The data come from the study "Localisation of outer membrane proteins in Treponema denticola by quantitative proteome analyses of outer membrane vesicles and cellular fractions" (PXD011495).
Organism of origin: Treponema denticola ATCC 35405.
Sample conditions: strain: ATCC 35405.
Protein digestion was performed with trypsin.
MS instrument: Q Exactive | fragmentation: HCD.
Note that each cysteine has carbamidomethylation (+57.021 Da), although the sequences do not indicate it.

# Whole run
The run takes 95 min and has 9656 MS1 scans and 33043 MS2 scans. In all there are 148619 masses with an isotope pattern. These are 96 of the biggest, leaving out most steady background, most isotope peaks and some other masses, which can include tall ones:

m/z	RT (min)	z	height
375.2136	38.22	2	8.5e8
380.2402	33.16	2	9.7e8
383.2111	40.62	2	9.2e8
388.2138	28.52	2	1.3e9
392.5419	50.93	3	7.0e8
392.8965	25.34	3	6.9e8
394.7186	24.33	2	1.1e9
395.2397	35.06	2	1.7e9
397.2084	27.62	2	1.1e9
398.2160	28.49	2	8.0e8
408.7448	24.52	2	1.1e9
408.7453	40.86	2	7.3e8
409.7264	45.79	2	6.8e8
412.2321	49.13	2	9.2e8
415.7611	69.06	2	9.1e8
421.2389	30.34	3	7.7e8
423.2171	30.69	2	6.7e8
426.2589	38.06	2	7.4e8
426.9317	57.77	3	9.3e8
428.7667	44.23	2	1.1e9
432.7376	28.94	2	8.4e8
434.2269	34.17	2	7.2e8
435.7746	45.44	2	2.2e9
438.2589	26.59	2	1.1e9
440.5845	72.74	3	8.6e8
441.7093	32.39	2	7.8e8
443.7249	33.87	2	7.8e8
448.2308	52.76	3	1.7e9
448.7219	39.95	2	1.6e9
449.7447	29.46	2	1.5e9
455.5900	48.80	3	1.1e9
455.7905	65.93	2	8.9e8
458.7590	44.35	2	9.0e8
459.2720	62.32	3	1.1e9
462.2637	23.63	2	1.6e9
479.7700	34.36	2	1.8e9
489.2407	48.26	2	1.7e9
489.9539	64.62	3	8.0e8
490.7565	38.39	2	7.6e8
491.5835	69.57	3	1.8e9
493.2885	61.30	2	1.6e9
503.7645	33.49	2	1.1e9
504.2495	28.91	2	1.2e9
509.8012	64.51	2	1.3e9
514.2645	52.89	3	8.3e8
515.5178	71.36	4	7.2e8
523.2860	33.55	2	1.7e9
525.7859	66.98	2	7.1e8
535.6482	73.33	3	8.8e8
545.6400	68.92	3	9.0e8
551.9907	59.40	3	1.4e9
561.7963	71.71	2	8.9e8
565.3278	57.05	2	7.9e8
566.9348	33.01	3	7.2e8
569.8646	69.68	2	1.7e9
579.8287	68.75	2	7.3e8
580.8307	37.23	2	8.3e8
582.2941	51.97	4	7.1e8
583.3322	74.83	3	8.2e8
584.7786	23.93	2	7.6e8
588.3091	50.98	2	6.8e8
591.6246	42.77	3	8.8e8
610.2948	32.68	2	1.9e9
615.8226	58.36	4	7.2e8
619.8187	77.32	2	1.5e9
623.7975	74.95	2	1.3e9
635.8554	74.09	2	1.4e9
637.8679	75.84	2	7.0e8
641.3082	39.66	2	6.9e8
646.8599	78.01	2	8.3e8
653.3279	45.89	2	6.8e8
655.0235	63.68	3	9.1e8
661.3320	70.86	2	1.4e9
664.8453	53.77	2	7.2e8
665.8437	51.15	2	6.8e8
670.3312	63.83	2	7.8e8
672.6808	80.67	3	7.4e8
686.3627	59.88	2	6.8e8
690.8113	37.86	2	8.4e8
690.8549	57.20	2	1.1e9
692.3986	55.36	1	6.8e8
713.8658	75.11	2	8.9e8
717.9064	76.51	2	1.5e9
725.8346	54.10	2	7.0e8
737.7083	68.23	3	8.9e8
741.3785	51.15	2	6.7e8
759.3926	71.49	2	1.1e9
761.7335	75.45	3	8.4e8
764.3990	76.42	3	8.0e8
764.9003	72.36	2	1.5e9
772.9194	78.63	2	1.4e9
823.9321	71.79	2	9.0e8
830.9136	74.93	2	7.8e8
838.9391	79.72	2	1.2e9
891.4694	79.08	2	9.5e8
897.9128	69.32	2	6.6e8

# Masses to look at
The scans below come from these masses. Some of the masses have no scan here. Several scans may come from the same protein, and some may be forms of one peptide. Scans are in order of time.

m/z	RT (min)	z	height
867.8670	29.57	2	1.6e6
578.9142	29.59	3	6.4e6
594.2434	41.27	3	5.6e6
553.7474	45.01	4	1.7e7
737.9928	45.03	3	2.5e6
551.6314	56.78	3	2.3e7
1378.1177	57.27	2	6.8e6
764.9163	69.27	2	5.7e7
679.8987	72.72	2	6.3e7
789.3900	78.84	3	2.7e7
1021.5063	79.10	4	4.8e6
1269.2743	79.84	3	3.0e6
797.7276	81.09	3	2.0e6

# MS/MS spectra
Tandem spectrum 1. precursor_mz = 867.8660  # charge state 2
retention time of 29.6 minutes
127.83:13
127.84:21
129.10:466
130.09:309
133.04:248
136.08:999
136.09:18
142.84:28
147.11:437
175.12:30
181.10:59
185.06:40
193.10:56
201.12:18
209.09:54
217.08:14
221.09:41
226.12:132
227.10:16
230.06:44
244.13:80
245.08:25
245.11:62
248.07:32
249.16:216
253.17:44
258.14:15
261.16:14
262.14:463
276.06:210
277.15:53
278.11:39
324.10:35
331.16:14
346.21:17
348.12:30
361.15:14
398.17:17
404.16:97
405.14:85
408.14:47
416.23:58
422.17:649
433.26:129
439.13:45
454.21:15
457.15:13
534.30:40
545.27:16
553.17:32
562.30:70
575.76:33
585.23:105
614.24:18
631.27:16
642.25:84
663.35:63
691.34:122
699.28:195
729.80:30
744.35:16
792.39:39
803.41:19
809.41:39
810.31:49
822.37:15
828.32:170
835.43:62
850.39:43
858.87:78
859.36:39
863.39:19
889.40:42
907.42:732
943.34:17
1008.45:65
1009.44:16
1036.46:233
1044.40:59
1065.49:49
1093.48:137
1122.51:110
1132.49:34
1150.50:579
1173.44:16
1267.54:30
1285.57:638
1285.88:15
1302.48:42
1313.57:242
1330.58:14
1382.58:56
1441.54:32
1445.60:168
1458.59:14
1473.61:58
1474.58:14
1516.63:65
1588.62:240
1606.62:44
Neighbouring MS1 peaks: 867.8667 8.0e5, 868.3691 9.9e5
Sequences that fit:
#1 YLREETDEGGYCDK, probability 99%
Protein: Surface antigen BspA, putative (TDE_2258, Q73KG0)
Matched peaks: immonium Y 136.08; b7 907.42; y3 422.17; a11 1285.57; b10 1150.50; y1-H2O 129.10; y2 262.14; y1 147.11; y1-NH3 130.09; immonium C(cam) 133.04; b11 1313.57; b13 1588.62; b8 1036.46; a2 249.16; internal CD 276.06; y6 699.28; y7 828.32; a12 1445.60; b9 1093.48; b3 433.26; b5 691.34; a10 1122.51; y4 585.23; y3-H2O 404.16; y3-NH3 405.14; y5 642.25; y2-H2O 244.13; precursor-H2O^2+ 858.87; b4 562.30; a5 663.35; y2-NH3 245.11; y9 1044.40; b3-NH3 416.23; b12 1473.61; internal GY-CO 193.10; b2 277.15; a9 1065.49; y7-H2O 810.31; internal YCD 439.13; y11 1302.48; b7-H2O 889.40; internal GY 221.09; a4 534.30; b6 792.39; precursor-NH3^2+ 859.36; internal GGY 278.11; internal YC 324.10; b10-H2O 1132.49; b10^2+ 575.76; internal CD-CO 248.07; y12-NH3 1441.54; y12^2+ 729.80; internal DE 245.08; y8 943.34; b4-NH3 545.27; y10 1173.44; b7^2+ 454.21; y12 1458.59; internal TD 217.08

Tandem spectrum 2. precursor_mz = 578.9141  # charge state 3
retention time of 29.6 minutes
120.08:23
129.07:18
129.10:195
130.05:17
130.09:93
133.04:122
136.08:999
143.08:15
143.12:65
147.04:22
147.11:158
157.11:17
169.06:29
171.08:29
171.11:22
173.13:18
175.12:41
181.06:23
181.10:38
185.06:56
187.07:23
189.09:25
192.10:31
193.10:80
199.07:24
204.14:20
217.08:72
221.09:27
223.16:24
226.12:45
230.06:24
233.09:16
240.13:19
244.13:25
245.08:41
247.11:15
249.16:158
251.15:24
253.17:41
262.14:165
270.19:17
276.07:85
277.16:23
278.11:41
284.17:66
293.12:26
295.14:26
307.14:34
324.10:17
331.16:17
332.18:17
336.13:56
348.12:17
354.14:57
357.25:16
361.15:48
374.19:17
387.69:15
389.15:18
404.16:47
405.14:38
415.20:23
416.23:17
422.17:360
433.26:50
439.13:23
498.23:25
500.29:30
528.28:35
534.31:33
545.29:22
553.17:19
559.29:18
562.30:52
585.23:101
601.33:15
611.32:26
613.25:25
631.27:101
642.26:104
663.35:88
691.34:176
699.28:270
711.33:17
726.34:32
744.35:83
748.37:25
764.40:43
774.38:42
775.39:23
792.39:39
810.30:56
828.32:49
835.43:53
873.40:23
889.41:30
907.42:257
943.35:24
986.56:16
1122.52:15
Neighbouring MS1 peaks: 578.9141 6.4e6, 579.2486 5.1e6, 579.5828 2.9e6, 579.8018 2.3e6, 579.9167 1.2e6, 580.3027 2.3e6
Same neutral mass as scan 1, at another charge and at about the same time. Shared peaks include scan 1's y1, y2, y3, y4, y5, y6, y7 and y8.
Sequences that fit:
#1 YLREETDEGGYCDK, probability 99%
Protein: Surface antigen BspA, putative (TDE_2258, Q73KG0)
Matched peaks: immonium Y 136.08; y3 422.17; y6 699.28; b7 907.42; y1-H2O 129.10; b5 691.34; y2 262.14; y1 147.11; a2 249.16; immonium C(cam) 133.04; y5 642.26; y4 585.23; y1-NH3 130.09; a5 663.35; internal CD 276.07; internal GY-CO 193.10; internal TD 217.08; y7-H2O 810.30; b4 562.30; b3 433.26; y7 828.32; y3-H2O 404.16; a6 764.40; b6-H2O 774.38; internal GGY 278.11; internal DE 245.08; b6 792.39; y3-NH3 405.14; internal LREE 528.28; a4 534.31; b7-H2O 889.41; internal EG-H2O 169.06; internal GY 221.09; y4^2+ 293.12; internal TD-CO 189.09; y2-H2O 244.13; internal TD-H2O 199.07; y8 943.35; internal EG 187.07; internal REE 415.20; internal YCD 439.13; b2 277.16; internal YC 324.10; internal LR 270.19; b3-NH3 416.23; b6-H2O^2+ 387.69

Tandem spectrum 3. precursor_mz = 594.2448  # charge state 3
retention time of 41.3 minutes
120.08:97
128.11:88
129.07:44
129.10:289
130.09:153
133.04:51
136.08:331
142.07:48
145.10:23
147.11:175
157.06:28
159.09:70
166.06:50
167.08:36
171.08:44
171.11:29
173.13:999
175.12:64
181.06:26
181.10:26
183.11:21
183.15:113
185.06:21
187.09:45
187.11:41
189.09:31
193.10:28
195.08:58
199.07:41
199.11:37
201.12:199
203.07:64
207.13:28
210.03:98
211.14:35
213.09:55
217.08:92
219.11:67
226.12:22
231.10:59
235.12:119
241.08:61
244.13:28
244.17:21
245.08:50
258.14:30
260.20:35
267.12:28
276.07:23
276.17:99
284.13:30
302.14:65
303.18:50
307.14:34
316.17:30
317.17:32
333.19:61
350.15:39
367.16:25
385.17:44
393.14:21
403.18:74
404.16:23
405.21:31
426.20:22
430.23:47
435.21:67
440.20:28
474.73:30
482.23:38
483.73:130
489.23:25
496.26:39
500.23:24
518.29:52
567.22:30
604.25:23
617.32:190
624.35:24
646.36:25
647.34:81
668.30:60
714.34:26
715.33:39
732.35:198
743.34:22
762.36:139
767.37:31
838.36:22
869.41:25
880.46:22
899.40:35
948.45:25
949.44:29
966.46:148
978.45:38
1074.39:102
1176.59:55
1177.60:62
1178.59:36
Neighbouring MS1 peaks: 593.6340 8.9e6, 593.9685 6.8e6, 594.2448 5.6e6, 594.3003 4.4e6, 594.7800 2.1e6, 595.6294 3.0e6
Sequences that fit:
#1 EETDEGGYCDKYWK picked at isotope +1, probability 90%
Protein: Surface antigen BspA, putative (TDE_2258, Q73KG0)
Matched peaks: immonium Y 136.08; y1-H2O 129.10; y1 147.11; y1-NH3 130.09; immonium W 159.09; b2-H2O 241.08; y2 333.19; a2 231.10; immonium C(cam) 133.04; y3 496.26; y2-NH3 316.17; y4 624.35

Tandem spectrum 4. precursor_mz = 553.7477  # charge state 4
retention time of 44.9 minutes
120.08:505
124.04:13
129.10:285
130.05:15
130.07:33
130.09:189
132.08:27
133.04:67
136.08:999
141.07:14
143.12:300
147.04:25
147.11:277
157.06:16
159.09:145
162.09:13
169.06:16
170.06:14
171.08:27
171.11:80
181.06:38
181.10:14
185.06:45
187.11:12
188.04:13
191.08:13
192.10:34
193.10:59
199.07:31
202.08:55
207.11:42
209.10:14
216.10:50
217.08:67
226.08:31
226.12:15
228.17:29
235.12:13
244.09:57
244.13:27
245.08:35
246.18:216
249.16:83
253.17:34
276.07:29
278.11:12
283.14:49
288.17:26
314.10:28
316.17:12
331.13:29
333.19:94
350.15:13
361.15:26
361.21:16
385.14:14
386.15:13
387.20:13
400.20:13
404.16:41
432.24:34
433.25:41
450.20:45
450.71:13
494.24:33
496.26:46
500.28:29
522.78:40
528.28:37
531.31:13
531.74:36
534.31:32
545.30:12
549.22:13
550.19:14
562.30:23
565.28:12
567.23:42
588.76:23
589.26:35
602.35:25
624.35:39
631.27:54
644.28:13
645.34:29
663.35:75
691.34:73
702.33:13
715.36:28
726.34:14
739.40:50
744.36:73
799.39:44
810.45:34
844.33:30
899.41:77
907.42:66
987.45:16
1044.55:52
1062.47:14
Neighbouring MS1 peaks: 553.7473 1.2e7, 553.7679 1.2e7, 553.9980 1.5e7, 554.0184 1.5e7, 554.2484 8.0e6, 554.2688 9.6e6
Against scan 2, the neutral mass is about 477.24 Da heavier. The peaks in common include that scan's b3, b4, b5, b7 and y1. Moved by the same mass, divided by the ion's charge: that scan's y3 to 899.41 (y6 here), y4 to 1062.47 (y7 here), y4^2+ to 531.74 (y7^2+ here).
Sequences that fit:
#1 YLREETDEGGYCDKYWK, probability 99%
Protein: Surface antigen BspA, putative (TDE_2258, Q73KG0)
Matched peaks: immonium Y 136.08; y1-H2O 129.10; y1 147.11; y1-NH3 130.09; immonium W 159.09; y2 333.19; a2 249.16; y6 899.41; a5 663.35; b5 691.34; immonium C(cam) 133.04; b7 907.42; internal EGG 244.09; y3 496.26; y6^2+ 450.20; internal YCDK 567.23; internal CDK 404.16; b3 433.25; y4 624.35; internal LREE 528.28; y7^2+ 531.74; a4 534.31; internal EGG-H2O 226.08; y9^2+ 588.76; b4 562.30; y7 1062.47; y10-H2O^2+ 644.28; y2-NH3 316.17; internal GGY 278.11
Likely also present: GLFSNEAGM[Oxidation]GSTPHAHAVADVK, 4+, precursor 553.77. Ions: b2 171.11; y2 246.18; y3 361.21; y4 432.24; y5 531.31; y6 602.35; y8 810.45

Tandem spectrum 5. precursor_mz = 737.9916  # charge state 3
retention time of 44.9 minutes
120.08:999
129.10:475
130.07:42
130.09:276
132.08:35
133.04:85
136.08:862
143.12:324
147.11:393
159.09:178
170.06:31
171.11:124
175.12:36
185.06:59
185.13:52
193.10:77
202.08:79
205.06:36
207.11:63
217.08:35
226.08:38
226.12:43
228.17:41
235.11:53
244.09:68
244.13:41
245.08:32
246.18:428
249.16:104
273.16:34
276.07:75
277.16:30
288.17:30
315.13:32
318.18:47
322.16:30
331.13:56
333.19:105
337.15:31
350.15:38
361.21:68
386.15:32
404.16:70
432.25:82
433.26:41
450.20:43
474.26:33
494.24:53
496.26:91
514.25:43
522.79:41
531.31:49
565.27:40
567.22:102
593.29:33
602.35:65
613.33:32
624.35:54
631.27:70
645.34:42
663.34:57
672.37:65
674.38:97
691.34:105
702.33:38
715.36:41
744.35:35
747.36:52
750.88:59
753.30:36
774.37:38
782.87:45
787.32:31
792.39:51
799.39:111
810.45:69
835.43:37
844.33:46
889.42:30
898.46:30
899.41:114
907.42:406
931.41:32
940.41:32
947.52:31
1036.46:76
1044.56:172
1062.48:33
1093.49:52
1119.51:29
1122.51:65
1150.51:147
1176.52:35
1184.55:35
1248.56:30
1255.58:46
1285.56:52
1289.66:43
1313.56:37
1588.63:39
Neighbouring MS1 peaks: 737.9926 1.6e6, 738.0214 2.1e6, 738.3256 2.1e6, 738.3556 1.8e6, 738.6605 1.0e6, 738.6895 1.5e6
Same neutral mass as scan 4, at another charge and at about the same time. Shared peaks include scan 4's b7, y1, y2, y3, y4, y6, y6^2+ and y7.
Sequences that fit:
#1 YLREETDEGGYCDKYWK, probability 99%
Protein: Surface antigen BspA, putative (TDE_2258, Q73KG0)
Matched peaks: immonium Y 136.08; y1-H2O 129.10; b7 907.42; y1 147.11; y1-NH3 130.09; immonium W 159.09; b10 1150.51; y6 899.41; y2 333.19; b5 691.34; a2 249.16; internal YCDK 567.22; y3 496.26; immonium C(cam) 133.04; b8 1036.46; internal CDK 404.16; internal EGG 244.09; a10 1122.51; y4 624.35; b9 1093.49; b6 792.39; y6^2+ 450.20; b3 433.26; b13 1588.63; b6-H2O 774.37; internal EGG-H2O 226.08; b11 1313.56; y9 1176.52; y7 1062.48; b15-H2O^2+ 931.41; b7-H2O 889.42; b2 277.16; y8 1119.51
Likely also present: GLFSNEAGM[Oxidation]GSTPHAHAVADVK, 3+, precursor 738.02. Ions: b2 171.11; y2 246.18; b3 318.18; y3 361.21; y4 432.25; y5 531.31; y6 602.35; y8 810.45; y10 1044.56; y13 1289.66

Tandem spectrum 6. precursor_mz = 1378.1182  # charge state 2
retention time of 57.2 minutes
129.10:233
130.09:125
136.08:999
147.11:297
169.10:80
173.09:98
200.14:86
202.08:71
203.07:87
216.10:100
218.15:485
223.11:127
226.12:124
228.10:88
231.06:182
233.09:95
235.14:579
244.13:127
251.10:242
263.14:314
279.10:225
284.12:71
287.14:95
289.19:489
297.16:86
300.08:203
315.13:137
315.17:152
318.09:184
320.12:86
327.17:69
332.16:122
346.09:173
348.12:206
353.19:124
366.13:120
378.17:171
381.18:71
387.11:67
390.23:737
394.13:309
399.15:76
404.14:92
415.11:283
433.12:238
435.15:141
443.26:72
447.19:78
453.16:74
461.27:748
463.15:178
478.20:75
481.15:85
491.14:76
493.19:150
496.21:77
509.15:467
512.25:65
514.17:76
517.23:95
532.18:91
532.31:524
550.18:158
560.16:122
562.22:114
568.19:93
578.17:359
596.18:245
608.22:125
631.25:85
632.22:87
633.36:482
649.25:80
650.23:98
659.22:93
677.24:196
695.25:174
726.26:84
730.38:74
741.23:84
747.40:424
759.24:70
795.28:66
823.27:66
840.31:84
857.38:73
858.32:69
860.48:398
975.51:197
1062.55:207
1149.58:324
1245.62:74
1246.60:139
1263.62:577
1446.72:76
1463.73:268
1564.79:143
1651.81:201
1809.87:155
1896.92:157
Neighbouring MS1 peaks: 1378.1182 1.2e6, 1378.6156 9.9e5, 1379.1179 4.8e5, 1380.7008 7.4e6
Sequences that fit:
#1 VYDDDSYSGTSTSINSSDLNTAATAAK picked at isotope +1, probability 99%
Protein: Surface antigen BspA, putative (TDE_2258, Q73KG0)
Matched peaks: immonium Y 136.08; y5 461.27; y4 390.23; a2 235.14; y13 1263.62; y6 532.31; y3 289.19; y2 218.15; y7 633.36; internal YDDD 509.15; y8 747.40; y9 860.48; y12 1149.58; b2 263.14; internal YDD 394.13; y1 147.11; y15 1463.73; internal SY 251.10; internal DDDS 433.12; y1-H2O 129.10; internal YD 279.10; y11 1062.55; internal DSY-H2O 348.12; internal DDS-H2O 300.08; y17 1651.81; y10 975.51; b6-H2O 677.24; internal DDS 318.09; internal DD 231.06; b6 695.25; internal DDD 346.09; b3 378.17; y20 1896.92; y19 1809.87; internal SIN 315.17; b4 493.19; y16 1564.79; y13-NH3 1246.60; internal TAA 244.13; internal SY-CO 223.11; y1-NH3 130.09; b5 608.22; internal TAA-H2O 226.12; internal DSY 366.13; internal NT 216.10; internal TA 173.09; internal SY-H2O 233.09; internal NTA 287.14; internal NSSD 404.14; internal DS 203.07; internal SIN-H2O 297.16; y2-H2O 200.14; internal DDSY 481.15; b7-H2O 840.31; y15-NH3 1446.72; internal DSYS 453.16; y8-NH3 730.38; y13-H2O 1245.62; y5-H2O 443.26; internal NS 202.08; b7 858.32

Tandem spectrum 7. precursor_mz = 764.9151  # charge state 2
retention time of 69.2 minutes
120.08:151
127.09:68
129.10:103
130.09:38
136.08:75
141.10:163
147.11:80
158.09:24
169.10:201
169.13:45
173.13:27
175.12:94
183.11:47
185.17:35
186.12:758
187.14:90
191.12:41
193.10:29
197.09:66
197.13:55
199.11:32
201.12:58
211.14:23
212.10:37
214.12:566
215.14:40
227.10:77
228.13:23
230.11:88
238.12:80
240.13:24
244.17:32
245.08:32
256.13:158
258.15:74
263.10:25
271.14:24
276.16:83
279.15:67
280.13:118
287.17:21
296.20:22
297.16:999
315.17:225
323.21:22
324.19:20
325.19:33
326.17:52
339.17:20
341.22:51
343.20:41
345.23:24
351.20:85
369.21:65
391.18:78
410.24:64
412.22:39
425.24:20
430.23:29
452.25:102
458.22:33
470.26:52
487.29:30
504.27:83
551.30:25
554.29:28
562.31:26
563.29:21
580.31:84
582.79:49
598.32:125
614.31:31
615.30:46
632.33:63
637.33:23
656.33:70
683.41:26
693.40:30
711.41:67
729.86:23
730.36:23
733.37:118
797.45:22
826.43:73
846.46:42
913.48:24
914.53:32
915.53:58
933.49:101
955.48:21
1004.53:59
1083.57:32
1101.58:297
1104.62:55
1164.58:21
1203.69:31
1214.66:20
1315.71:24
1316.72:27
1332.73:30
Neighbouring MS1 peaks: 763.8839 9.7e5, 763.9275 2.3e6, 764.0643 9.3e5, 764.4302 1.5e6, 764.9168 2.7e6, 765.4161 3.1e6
Sequences that fit:
#1 NVTLPASLTQIDEK, probability 99%
Protein: Surface antigen BspA, putative (TDE_2258, Q73KG0)
Matched peaks: b3-H2O 297.16; a2 186.12; b2 214.12; y10 1101.58; b3 315.17; internal PA 169.10; internal PA-CO 141.10; internal PAS 256.13; internal PASLTQ 598.32; y6 733.37; y1-H2O 129.10; y8 933.49; internal TL-CO 187.14; internal TQ 230.11; y4 504.27; y2 276.16; y1 147.11; internal PAS-H2O 238.12; y3 391.18; y2-H2O 258.15; b2-NH3 197.09; internal LPAS 369.21; b4-H2O 410.24; y5 632.33; y9 1004.53; internal VT 201.12; internal TL-H2O 197.13; internal PASLT 470.26; internal VT-H2O 183.11; y5-NH3 615.30; y7 846.46; internal LTQ 343.20; internal TL 215.14; y1-NH3 130.09; internal TQ-H2O 212.10; internal LTQ-H2O 325.19; internal TQID 458.22; y10-H2O 1083.57; internal DE 245.08; y5-H2O 614.31; internal SLTQ 430.23; y12 isotope 1316.72; internal VT-CO 173.13; y10^2+ 551.30; y12 1315.71; internal LP 211.14; a3 287.17; y11 1214.66

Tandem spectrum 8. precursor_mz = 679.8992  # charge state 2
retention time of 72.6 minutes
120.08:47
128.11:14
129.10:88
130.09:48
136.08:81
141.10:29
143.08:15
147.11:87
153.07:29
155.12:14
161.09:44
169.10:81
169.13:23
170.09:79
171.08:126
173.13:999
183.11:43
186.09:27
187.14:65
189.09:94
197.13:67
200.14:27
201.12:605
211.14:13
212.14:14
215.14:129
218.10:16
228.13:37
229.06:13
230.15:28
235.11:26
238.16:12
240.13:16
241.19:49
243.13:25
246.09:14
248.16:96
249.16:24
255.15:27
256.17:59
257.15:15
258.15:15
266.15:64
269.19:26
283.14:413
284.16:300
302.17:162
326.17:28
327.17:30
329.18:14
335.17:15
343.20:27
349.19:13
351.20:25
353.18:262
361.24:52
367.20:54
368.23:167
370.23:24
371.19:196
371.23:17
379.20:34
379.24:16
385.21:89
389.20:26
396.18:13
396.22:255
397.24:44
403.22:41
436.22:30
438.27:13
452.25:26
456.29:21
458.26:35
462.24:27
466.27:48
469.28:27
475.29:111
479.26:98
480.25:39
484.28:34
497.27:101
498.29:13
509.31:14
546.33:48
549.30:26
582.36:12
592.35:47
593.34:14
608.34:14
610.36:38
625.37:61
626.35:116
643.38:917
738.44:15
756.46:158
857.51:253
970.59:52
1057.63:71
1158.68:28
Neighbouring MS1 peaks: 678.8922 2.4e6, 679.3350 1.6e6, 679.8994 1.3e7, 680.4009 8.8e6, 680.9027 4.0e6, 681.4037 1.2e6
Sequences that fit:
#1 SLTSITLPANLTK, probability 99%
Protein: Surface antigen BspA, putative (TDE_2258, Q73KG0)
Matched peaks: a2 173.13; y6 643.38; b2 201.12; internal PAN 283.14; b3-H2O 284.16; internal LPAN 396.22; y8 857.51; b4-H2O 371.19; b3 302.17; y7 756.46; internal LT 215.14; internal TS-H2O 171.08; y6-NH3 626.35; y4 475.29; internal PANLT 497.27; y2 248.16; internal TS 189.09; y1-H2O 129.10; y1 147.11; internal PA 169.10; y10 1057.63; internal LT-H2O 197.13; internal LT-CO 187.14; y6-H2O 625.37; y3 361.24; y9 970.59; y1-NH3 130.09; y5 546.33; internal TS-CO 161.09; b2-H2O 183.11; internal TSIT 403.22; internal NL 228.13; y4-NH3 458.26; b5-H2O 484.28; internal PA-CO 141.10; y11 1158.68; y2-H2O 230.15; internal AN 186.09; internal NL-CO 200.14; b4 389.20; y7-H2O 738.44; internal NLT 329.18; internal LP 211.14

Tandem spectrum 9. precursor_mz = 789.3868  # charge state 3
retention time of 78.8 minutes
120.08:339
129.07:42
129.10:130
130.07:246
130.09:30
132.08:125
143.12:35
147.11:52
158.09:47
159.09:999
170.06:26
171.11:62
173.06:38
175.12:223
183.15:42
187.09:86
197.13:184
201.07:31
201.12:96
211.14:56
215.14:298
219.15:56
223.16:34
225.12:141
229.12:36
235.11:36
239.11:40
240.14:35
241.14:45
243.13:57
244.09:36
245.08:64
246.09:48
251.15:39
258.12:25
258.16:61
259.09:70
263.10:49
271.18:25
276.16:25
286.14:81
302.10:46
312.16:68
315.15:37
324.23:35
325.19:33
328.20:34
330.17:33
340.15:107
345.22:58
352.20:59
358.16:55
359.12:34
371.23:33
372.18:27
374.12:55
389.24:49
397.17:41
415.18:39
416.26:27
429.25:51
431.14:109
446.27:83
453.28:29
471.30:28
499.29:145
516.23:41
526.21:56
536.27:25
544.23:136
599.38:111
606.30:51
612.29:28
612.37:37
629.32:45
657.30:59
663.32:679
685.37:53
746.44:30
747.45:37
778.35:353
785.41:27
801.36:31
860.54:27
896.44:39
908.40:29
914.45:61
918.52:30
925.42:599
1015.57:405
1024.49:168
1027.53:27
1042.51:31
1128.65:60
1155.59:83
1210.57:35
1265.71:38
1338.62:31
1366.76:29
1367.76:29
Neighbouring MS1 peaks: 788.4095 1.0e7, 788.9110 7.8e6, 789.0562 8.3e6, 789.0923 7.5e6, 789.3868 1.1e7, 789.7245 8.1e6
Sequences that fit:
#1 IGDEEIKEIGAWVFDGCTGLR picked at isotope +1, probability 99%
Protein: Surface antigen BspA, putative (TDE_2258, Q73KG0)
Matched peaks: immonium W 159.09; y6 663.32; y8 925.42; y7 778.35; immonium F 120.08; internal EI-CO 215.14; y1 175.12; y9 1024.49; internal EI-H2O 225.12; b5 544.23; internal GDEE 431.14; b11 1155.59; y4 446.27; b3 286.14; internal EE 259.09; internal DE 245.08; b2 171.11; b8 914.45; y3 345.22; internal EI 243.13; b5-H2O 526.21; internal DEE 374.12; y5 606.30; y4-NH3 429.25; internal FD 263.10; y1-NH3 158.09; internal GDE 302.10; internal GA 129.07; a5 516.23; b4-H2O 397.17; b8-H2O 896.44; b4 415.18; internal GD 173.06; internal GAW 315.15; internal FD-CO 235.11; a2 143.12; y10 1210.57; y3-NH3 328.20; internal EIK 371.23; y12 1338.62; y8-NH3 908.40; b9 1027.53; internal EEI 372.18; b7 785.41; internal AW 258.12; y2-NH3 271.18

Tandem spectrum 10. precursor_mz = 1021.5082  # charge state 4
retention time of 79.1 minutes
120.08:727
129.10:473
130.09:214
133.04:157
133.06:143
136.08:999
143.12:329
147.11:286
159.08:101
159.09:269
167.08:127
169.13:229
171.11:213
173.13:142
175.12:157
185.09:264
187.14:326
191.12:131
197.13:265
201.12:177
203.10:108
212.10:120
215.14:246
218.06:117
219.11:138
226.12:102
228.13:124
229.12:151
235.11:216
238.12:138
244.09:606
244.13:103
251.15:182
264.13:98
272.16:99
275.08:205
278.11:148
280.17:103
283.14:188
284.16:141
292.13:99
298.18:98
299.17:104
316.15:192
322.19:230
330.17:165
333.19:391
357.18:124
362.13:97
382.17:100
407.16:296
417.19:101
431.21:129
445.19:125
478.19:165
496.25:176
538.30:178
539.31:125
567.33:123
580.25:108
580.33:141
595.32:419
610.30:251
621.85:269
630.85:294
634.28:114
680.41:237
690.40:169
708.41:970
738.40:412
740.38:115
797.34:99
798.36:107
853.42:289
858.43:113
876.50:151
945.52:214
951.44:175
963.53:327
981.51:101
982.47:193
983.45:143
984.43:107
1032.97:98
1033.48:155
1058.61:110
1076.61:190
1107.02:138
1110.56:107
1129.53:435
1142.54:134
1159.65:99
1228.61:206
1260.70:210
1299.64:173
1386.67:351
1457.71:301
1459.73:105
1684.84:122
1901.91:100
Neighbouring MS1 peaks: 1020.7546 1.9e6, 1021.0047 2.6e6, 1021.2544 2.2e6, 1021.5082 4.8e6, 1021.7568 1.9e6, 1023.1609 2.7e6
Sequences that fit:
#1 GLTSVHLPASLTTIDQYAFYGCGGLASAVFEDKNYWK picked at isotope +3, probability 98%
Protein: Surface antigen BspA, putative (TDE_2258, Q73KG0)
Matched peaks: immonium Y 136.08; b7 708.41; immonium F 120.08; internal DQ 244.09; y1-H2O 129.10; y8 1129.53; b6 595.32; y5 738.40; y2 333.19; y11 1386.67; a2 143.12; b10 963.53; internal LT-CO 187.14; y12 1457.71; internal DQY 407.16; b13-H2O^2+ 630.85; y6 853.42; y1 147.11; immonium W 159.09; internal LT-H2O 197.13; internal TT-H2O 185.09; y4 610.30; internal LT 215.14; a7 680.41; internal YA 235.11; y1-NH3 130.09; b10-H2O 945.52; b2 171.11; b13-H2O 1260.70; y9 1228.61; internal GCG 275.08; y7 982.47; b11 1076.61; internal HL 251.15; internal SL 201.12; y3 496.25; y17^2+ 951.44; y10 1299.64; b7-H2O 690.40; internal TID 330.17; internal DQYA 478.19; immonium C(cam) 133.04; y18^2+ isotope 1033.48; internal ID 229.12; b9 876.50; internal NY 278.11; internal SL-CO 173.13; b12-H2O^2+ 580.33; internal AF 219.11; internal AF-CO 191.12; internal TTID 431.21; internal GGL 228.13; internal IDQ 357.18; a6 567.33; y15 1684.84; internal GC 218.06; b11-H2O 1058.61; internal TT 203.10; internal GGLA 299.17; internal DK 244.13; internal AS 159.08; internal YAF 382.17; y17 1901.91; b12-H2O 1159.65; internal QY 292.13; b3 272.16; internal QY-CO 264.13; y18^2+ 1032.97

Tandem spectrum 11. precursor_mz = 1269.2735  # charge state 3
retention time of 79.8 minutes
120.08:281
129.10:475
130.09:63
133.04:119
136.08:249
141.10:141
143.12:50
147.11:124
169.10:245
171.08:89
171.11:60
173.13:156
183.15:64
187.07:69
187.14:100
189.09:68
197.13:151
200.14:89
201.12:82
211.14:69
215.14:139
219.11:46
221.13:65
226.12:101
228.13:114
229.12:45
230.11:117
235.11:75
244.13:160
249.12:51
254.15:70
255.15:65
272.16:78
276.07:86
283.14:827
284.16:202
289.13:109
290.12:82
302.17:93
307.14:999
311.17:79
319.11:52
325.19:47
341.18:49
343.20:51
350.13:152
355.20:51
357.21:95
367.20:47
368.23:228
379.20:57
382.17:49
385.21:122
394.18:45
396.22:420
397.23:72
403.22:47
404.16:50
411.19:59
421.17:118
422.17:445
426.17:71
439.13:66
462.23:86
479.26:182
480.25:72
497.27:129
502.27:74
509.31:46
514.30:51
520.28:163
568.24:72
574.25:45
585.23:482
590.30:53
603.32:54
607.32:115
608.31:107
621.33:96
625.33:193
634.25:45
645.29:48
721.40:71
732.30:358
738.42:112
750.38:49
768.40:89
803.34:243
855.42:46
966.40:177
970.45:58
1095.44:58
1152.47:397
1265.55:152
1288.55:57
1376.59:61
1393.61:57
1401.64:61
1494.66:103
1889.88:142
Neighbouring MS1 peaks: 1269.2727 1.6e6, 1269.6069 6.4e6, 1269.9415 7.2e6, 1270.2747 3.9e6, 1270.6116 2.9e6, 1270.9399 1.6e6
Sequences that fit:
#1 IDKYTFSDCTGLTSITLPANLTQIGEYAFYDCK, probability 99%
Protein: Surface antigen BspA, putative (TDE_2258, Q73KG0)
Matched peaks: y2 307.14; internal PAN 283.14; y4 585.23; y1-H2O 129.10; y3 422.17; internal LPAN 396.22; y9 1152.47; y5 732.30; immonium F 120.08; immonium Y 136.08; internal PA 169.10; y6 803.34; internal PANLTQ 625.33; y7 966.40; b4 520.28; internal DK 244.13; y10 1265.55; internal FSD 350.13; internal LT-H2O 197.13; y16 1889.88; internal PA-CO 141.10; internal LT 215.14; internal PANLT 497.27; y1 147.11; immonium C(cam) 133.04; internal GEYA 421.17; internal TQ 230.11; internal NL 228.13; y2-H2O 289.13; y12 1494.66; internal LT-CO 187.14; b5 621.33; b3 357.21; internal LTS 302.17; internal TS-H2O 171.08; b6 768.40; internal NL-CO 200.14; internal DC 276.07; y2-NH3 290.12; a2 201.12; internal TGL 272.16; internal FS 235.11; b4-H2O 502.27; internal FYD 426.17; internal TGL-H2O 254.15; internal LP 211.14; internal GE 187.07; internal TS 189.09; internal YDC 439.13; internal TF-CO 221.13; internal LP-CO 183.15; y1-NH3 130.09; y11-NH3 1376.59; b12 1401.64; internal GL 171.11; y8 1095.44; b8 970.45; y11 1393.61; b11 1288.55; internal CTG 319.11; internal LTQ 343.20; internal TF 249.12; y3-H2O 404.16; internal GL-CO 143.12; b6-H2O 750.38; internal TSIT 403.22; internal LTQ-H2O 325.19; b7 855.42; internal AF 219.11; b2 229.12

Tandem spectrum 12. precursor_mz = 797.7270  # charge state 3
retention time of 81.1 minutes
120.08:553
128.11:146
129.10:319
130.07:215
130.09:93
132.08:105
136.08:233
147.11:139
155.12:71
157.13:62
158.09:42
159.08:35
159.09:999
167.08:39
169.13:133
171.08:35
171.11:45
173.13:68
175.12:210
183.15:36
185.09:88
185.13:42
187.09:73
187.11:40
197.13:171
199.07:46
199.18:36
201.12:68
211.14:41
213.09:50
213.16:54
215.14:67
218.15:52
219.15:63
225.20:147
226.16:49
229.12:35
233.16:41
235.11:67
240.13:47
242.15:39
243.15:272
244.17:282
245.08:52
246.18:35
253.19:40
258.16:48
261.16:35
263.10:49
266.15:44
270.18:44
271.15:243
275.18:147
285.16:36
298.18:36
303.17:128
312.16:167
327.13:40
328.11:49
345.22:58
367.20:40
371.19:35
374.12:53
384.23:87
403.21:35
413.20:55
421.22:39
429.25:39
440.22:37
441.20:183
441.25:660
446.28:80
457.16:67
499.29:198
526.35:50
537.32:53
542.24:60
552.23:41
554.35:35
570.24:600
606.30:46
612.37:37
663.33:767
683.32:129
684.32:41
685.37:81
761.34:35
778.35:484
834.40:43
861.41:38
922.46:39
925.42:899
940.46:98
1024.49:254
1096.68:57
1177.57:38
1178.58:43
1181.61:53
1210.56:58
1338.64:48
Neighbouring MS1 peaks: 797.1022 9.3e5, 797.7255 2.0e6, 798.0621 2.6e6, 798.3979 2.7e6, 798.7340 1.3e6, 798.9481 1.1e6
Sequences that fit:
#1 [Delta:H(2)C(2)]-IGDEEIKEIGAWVFDGCTGLR, probability 90%
Protein: Surface antigen BspA, putative (TDE_2258, Q73KG0)
Matched peaks: immonium W 159.09; y8 925.42; y6 663.33; b5 570.24; immonium F 120.08; y7 778.35; y9 1024.49; y1 175.12; b4 441.20; b2 197.13; b3 312.16; a2 169.13; b6 683.32; b8 940.46; y4 446.28; internal FD-CO 235.11; a5 542.24; y10 1210.56; y3 345.22; a4 413.20; internal DEE 374.12; b11 1181.61; internal DE 245.08; internal FD 263.10; y12 1338.64; y5 606.30; internal IG 171.11; y1-NH3 158.09; b5-H2O 552.23; internal IGA 242.15; b8-H2O 922.46; y4-NH3 429.25; internal TG 159.08

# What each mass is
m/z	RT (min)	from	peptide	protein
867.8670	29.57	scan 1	YLREETDEGGYCDK	Surface antigen BspA, putative (Q73KG0)
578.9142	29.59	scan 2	YLREETDEGGYCDK	Surface antigen BspA, putative (Q73KG0)
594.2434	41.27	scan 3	EETDEGGYCDKYWK picked at isotope +1	Surface antigen BspA, putative (Q73KG0)
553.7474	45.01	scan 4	YLREETDEGGYCDKYWK	Surface antigen BspA, putative (Q73KG0)
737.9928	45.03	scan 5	YLREETDEGGYCDKYWK	Surface antigen BspA, putative (Q73KG0)
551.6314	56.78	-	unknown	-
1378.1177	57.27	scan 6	VYDDDSYSGTSTSINSSDLNTAATAAK picked at isotope +1	Surface antigen BspA, putative (Q73KG0)
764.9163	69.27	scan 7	NVTLPASLTQIDEK	Surface antigen BspA, putative (Q73KG0)
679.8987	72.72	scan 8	SLTSITLPANLTK	Surface antigen BspA, putative (Q73KG0)
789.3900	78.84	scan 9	IGDEEIKEIGAWVFDGCTGLR picked at isotope +1	Surface antigen BspA, putative (Q73KG0)
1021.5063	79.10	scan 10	GLTSVHLPASLTTIDQYAFYGCGGLASAVFEDKNYWK picked at isotope +3	Surface antigen BspA, putative (Q73KG0)
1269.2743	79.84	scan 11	IDKYTFSDCTGLTSITLPANLTQIGEYAFYDCK	Surface antigen BspA, putative (Q73KG0)
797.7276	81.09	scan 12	[Delta:H(2)C(2)]-IGDEEIKEIGAWVFDGCTGLR	Surface antigen BspA, putative (Q73KG0)

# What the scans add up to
- Scans 1, 2, 3, 4, 5, 6, 7, 8, 9, 10, 11 and 12: 9 peptides of Surface antigen BspA, putative (TDE_2258, Q73KG0). These scans cover residues 90-124 and 227-353 of its 355 residues.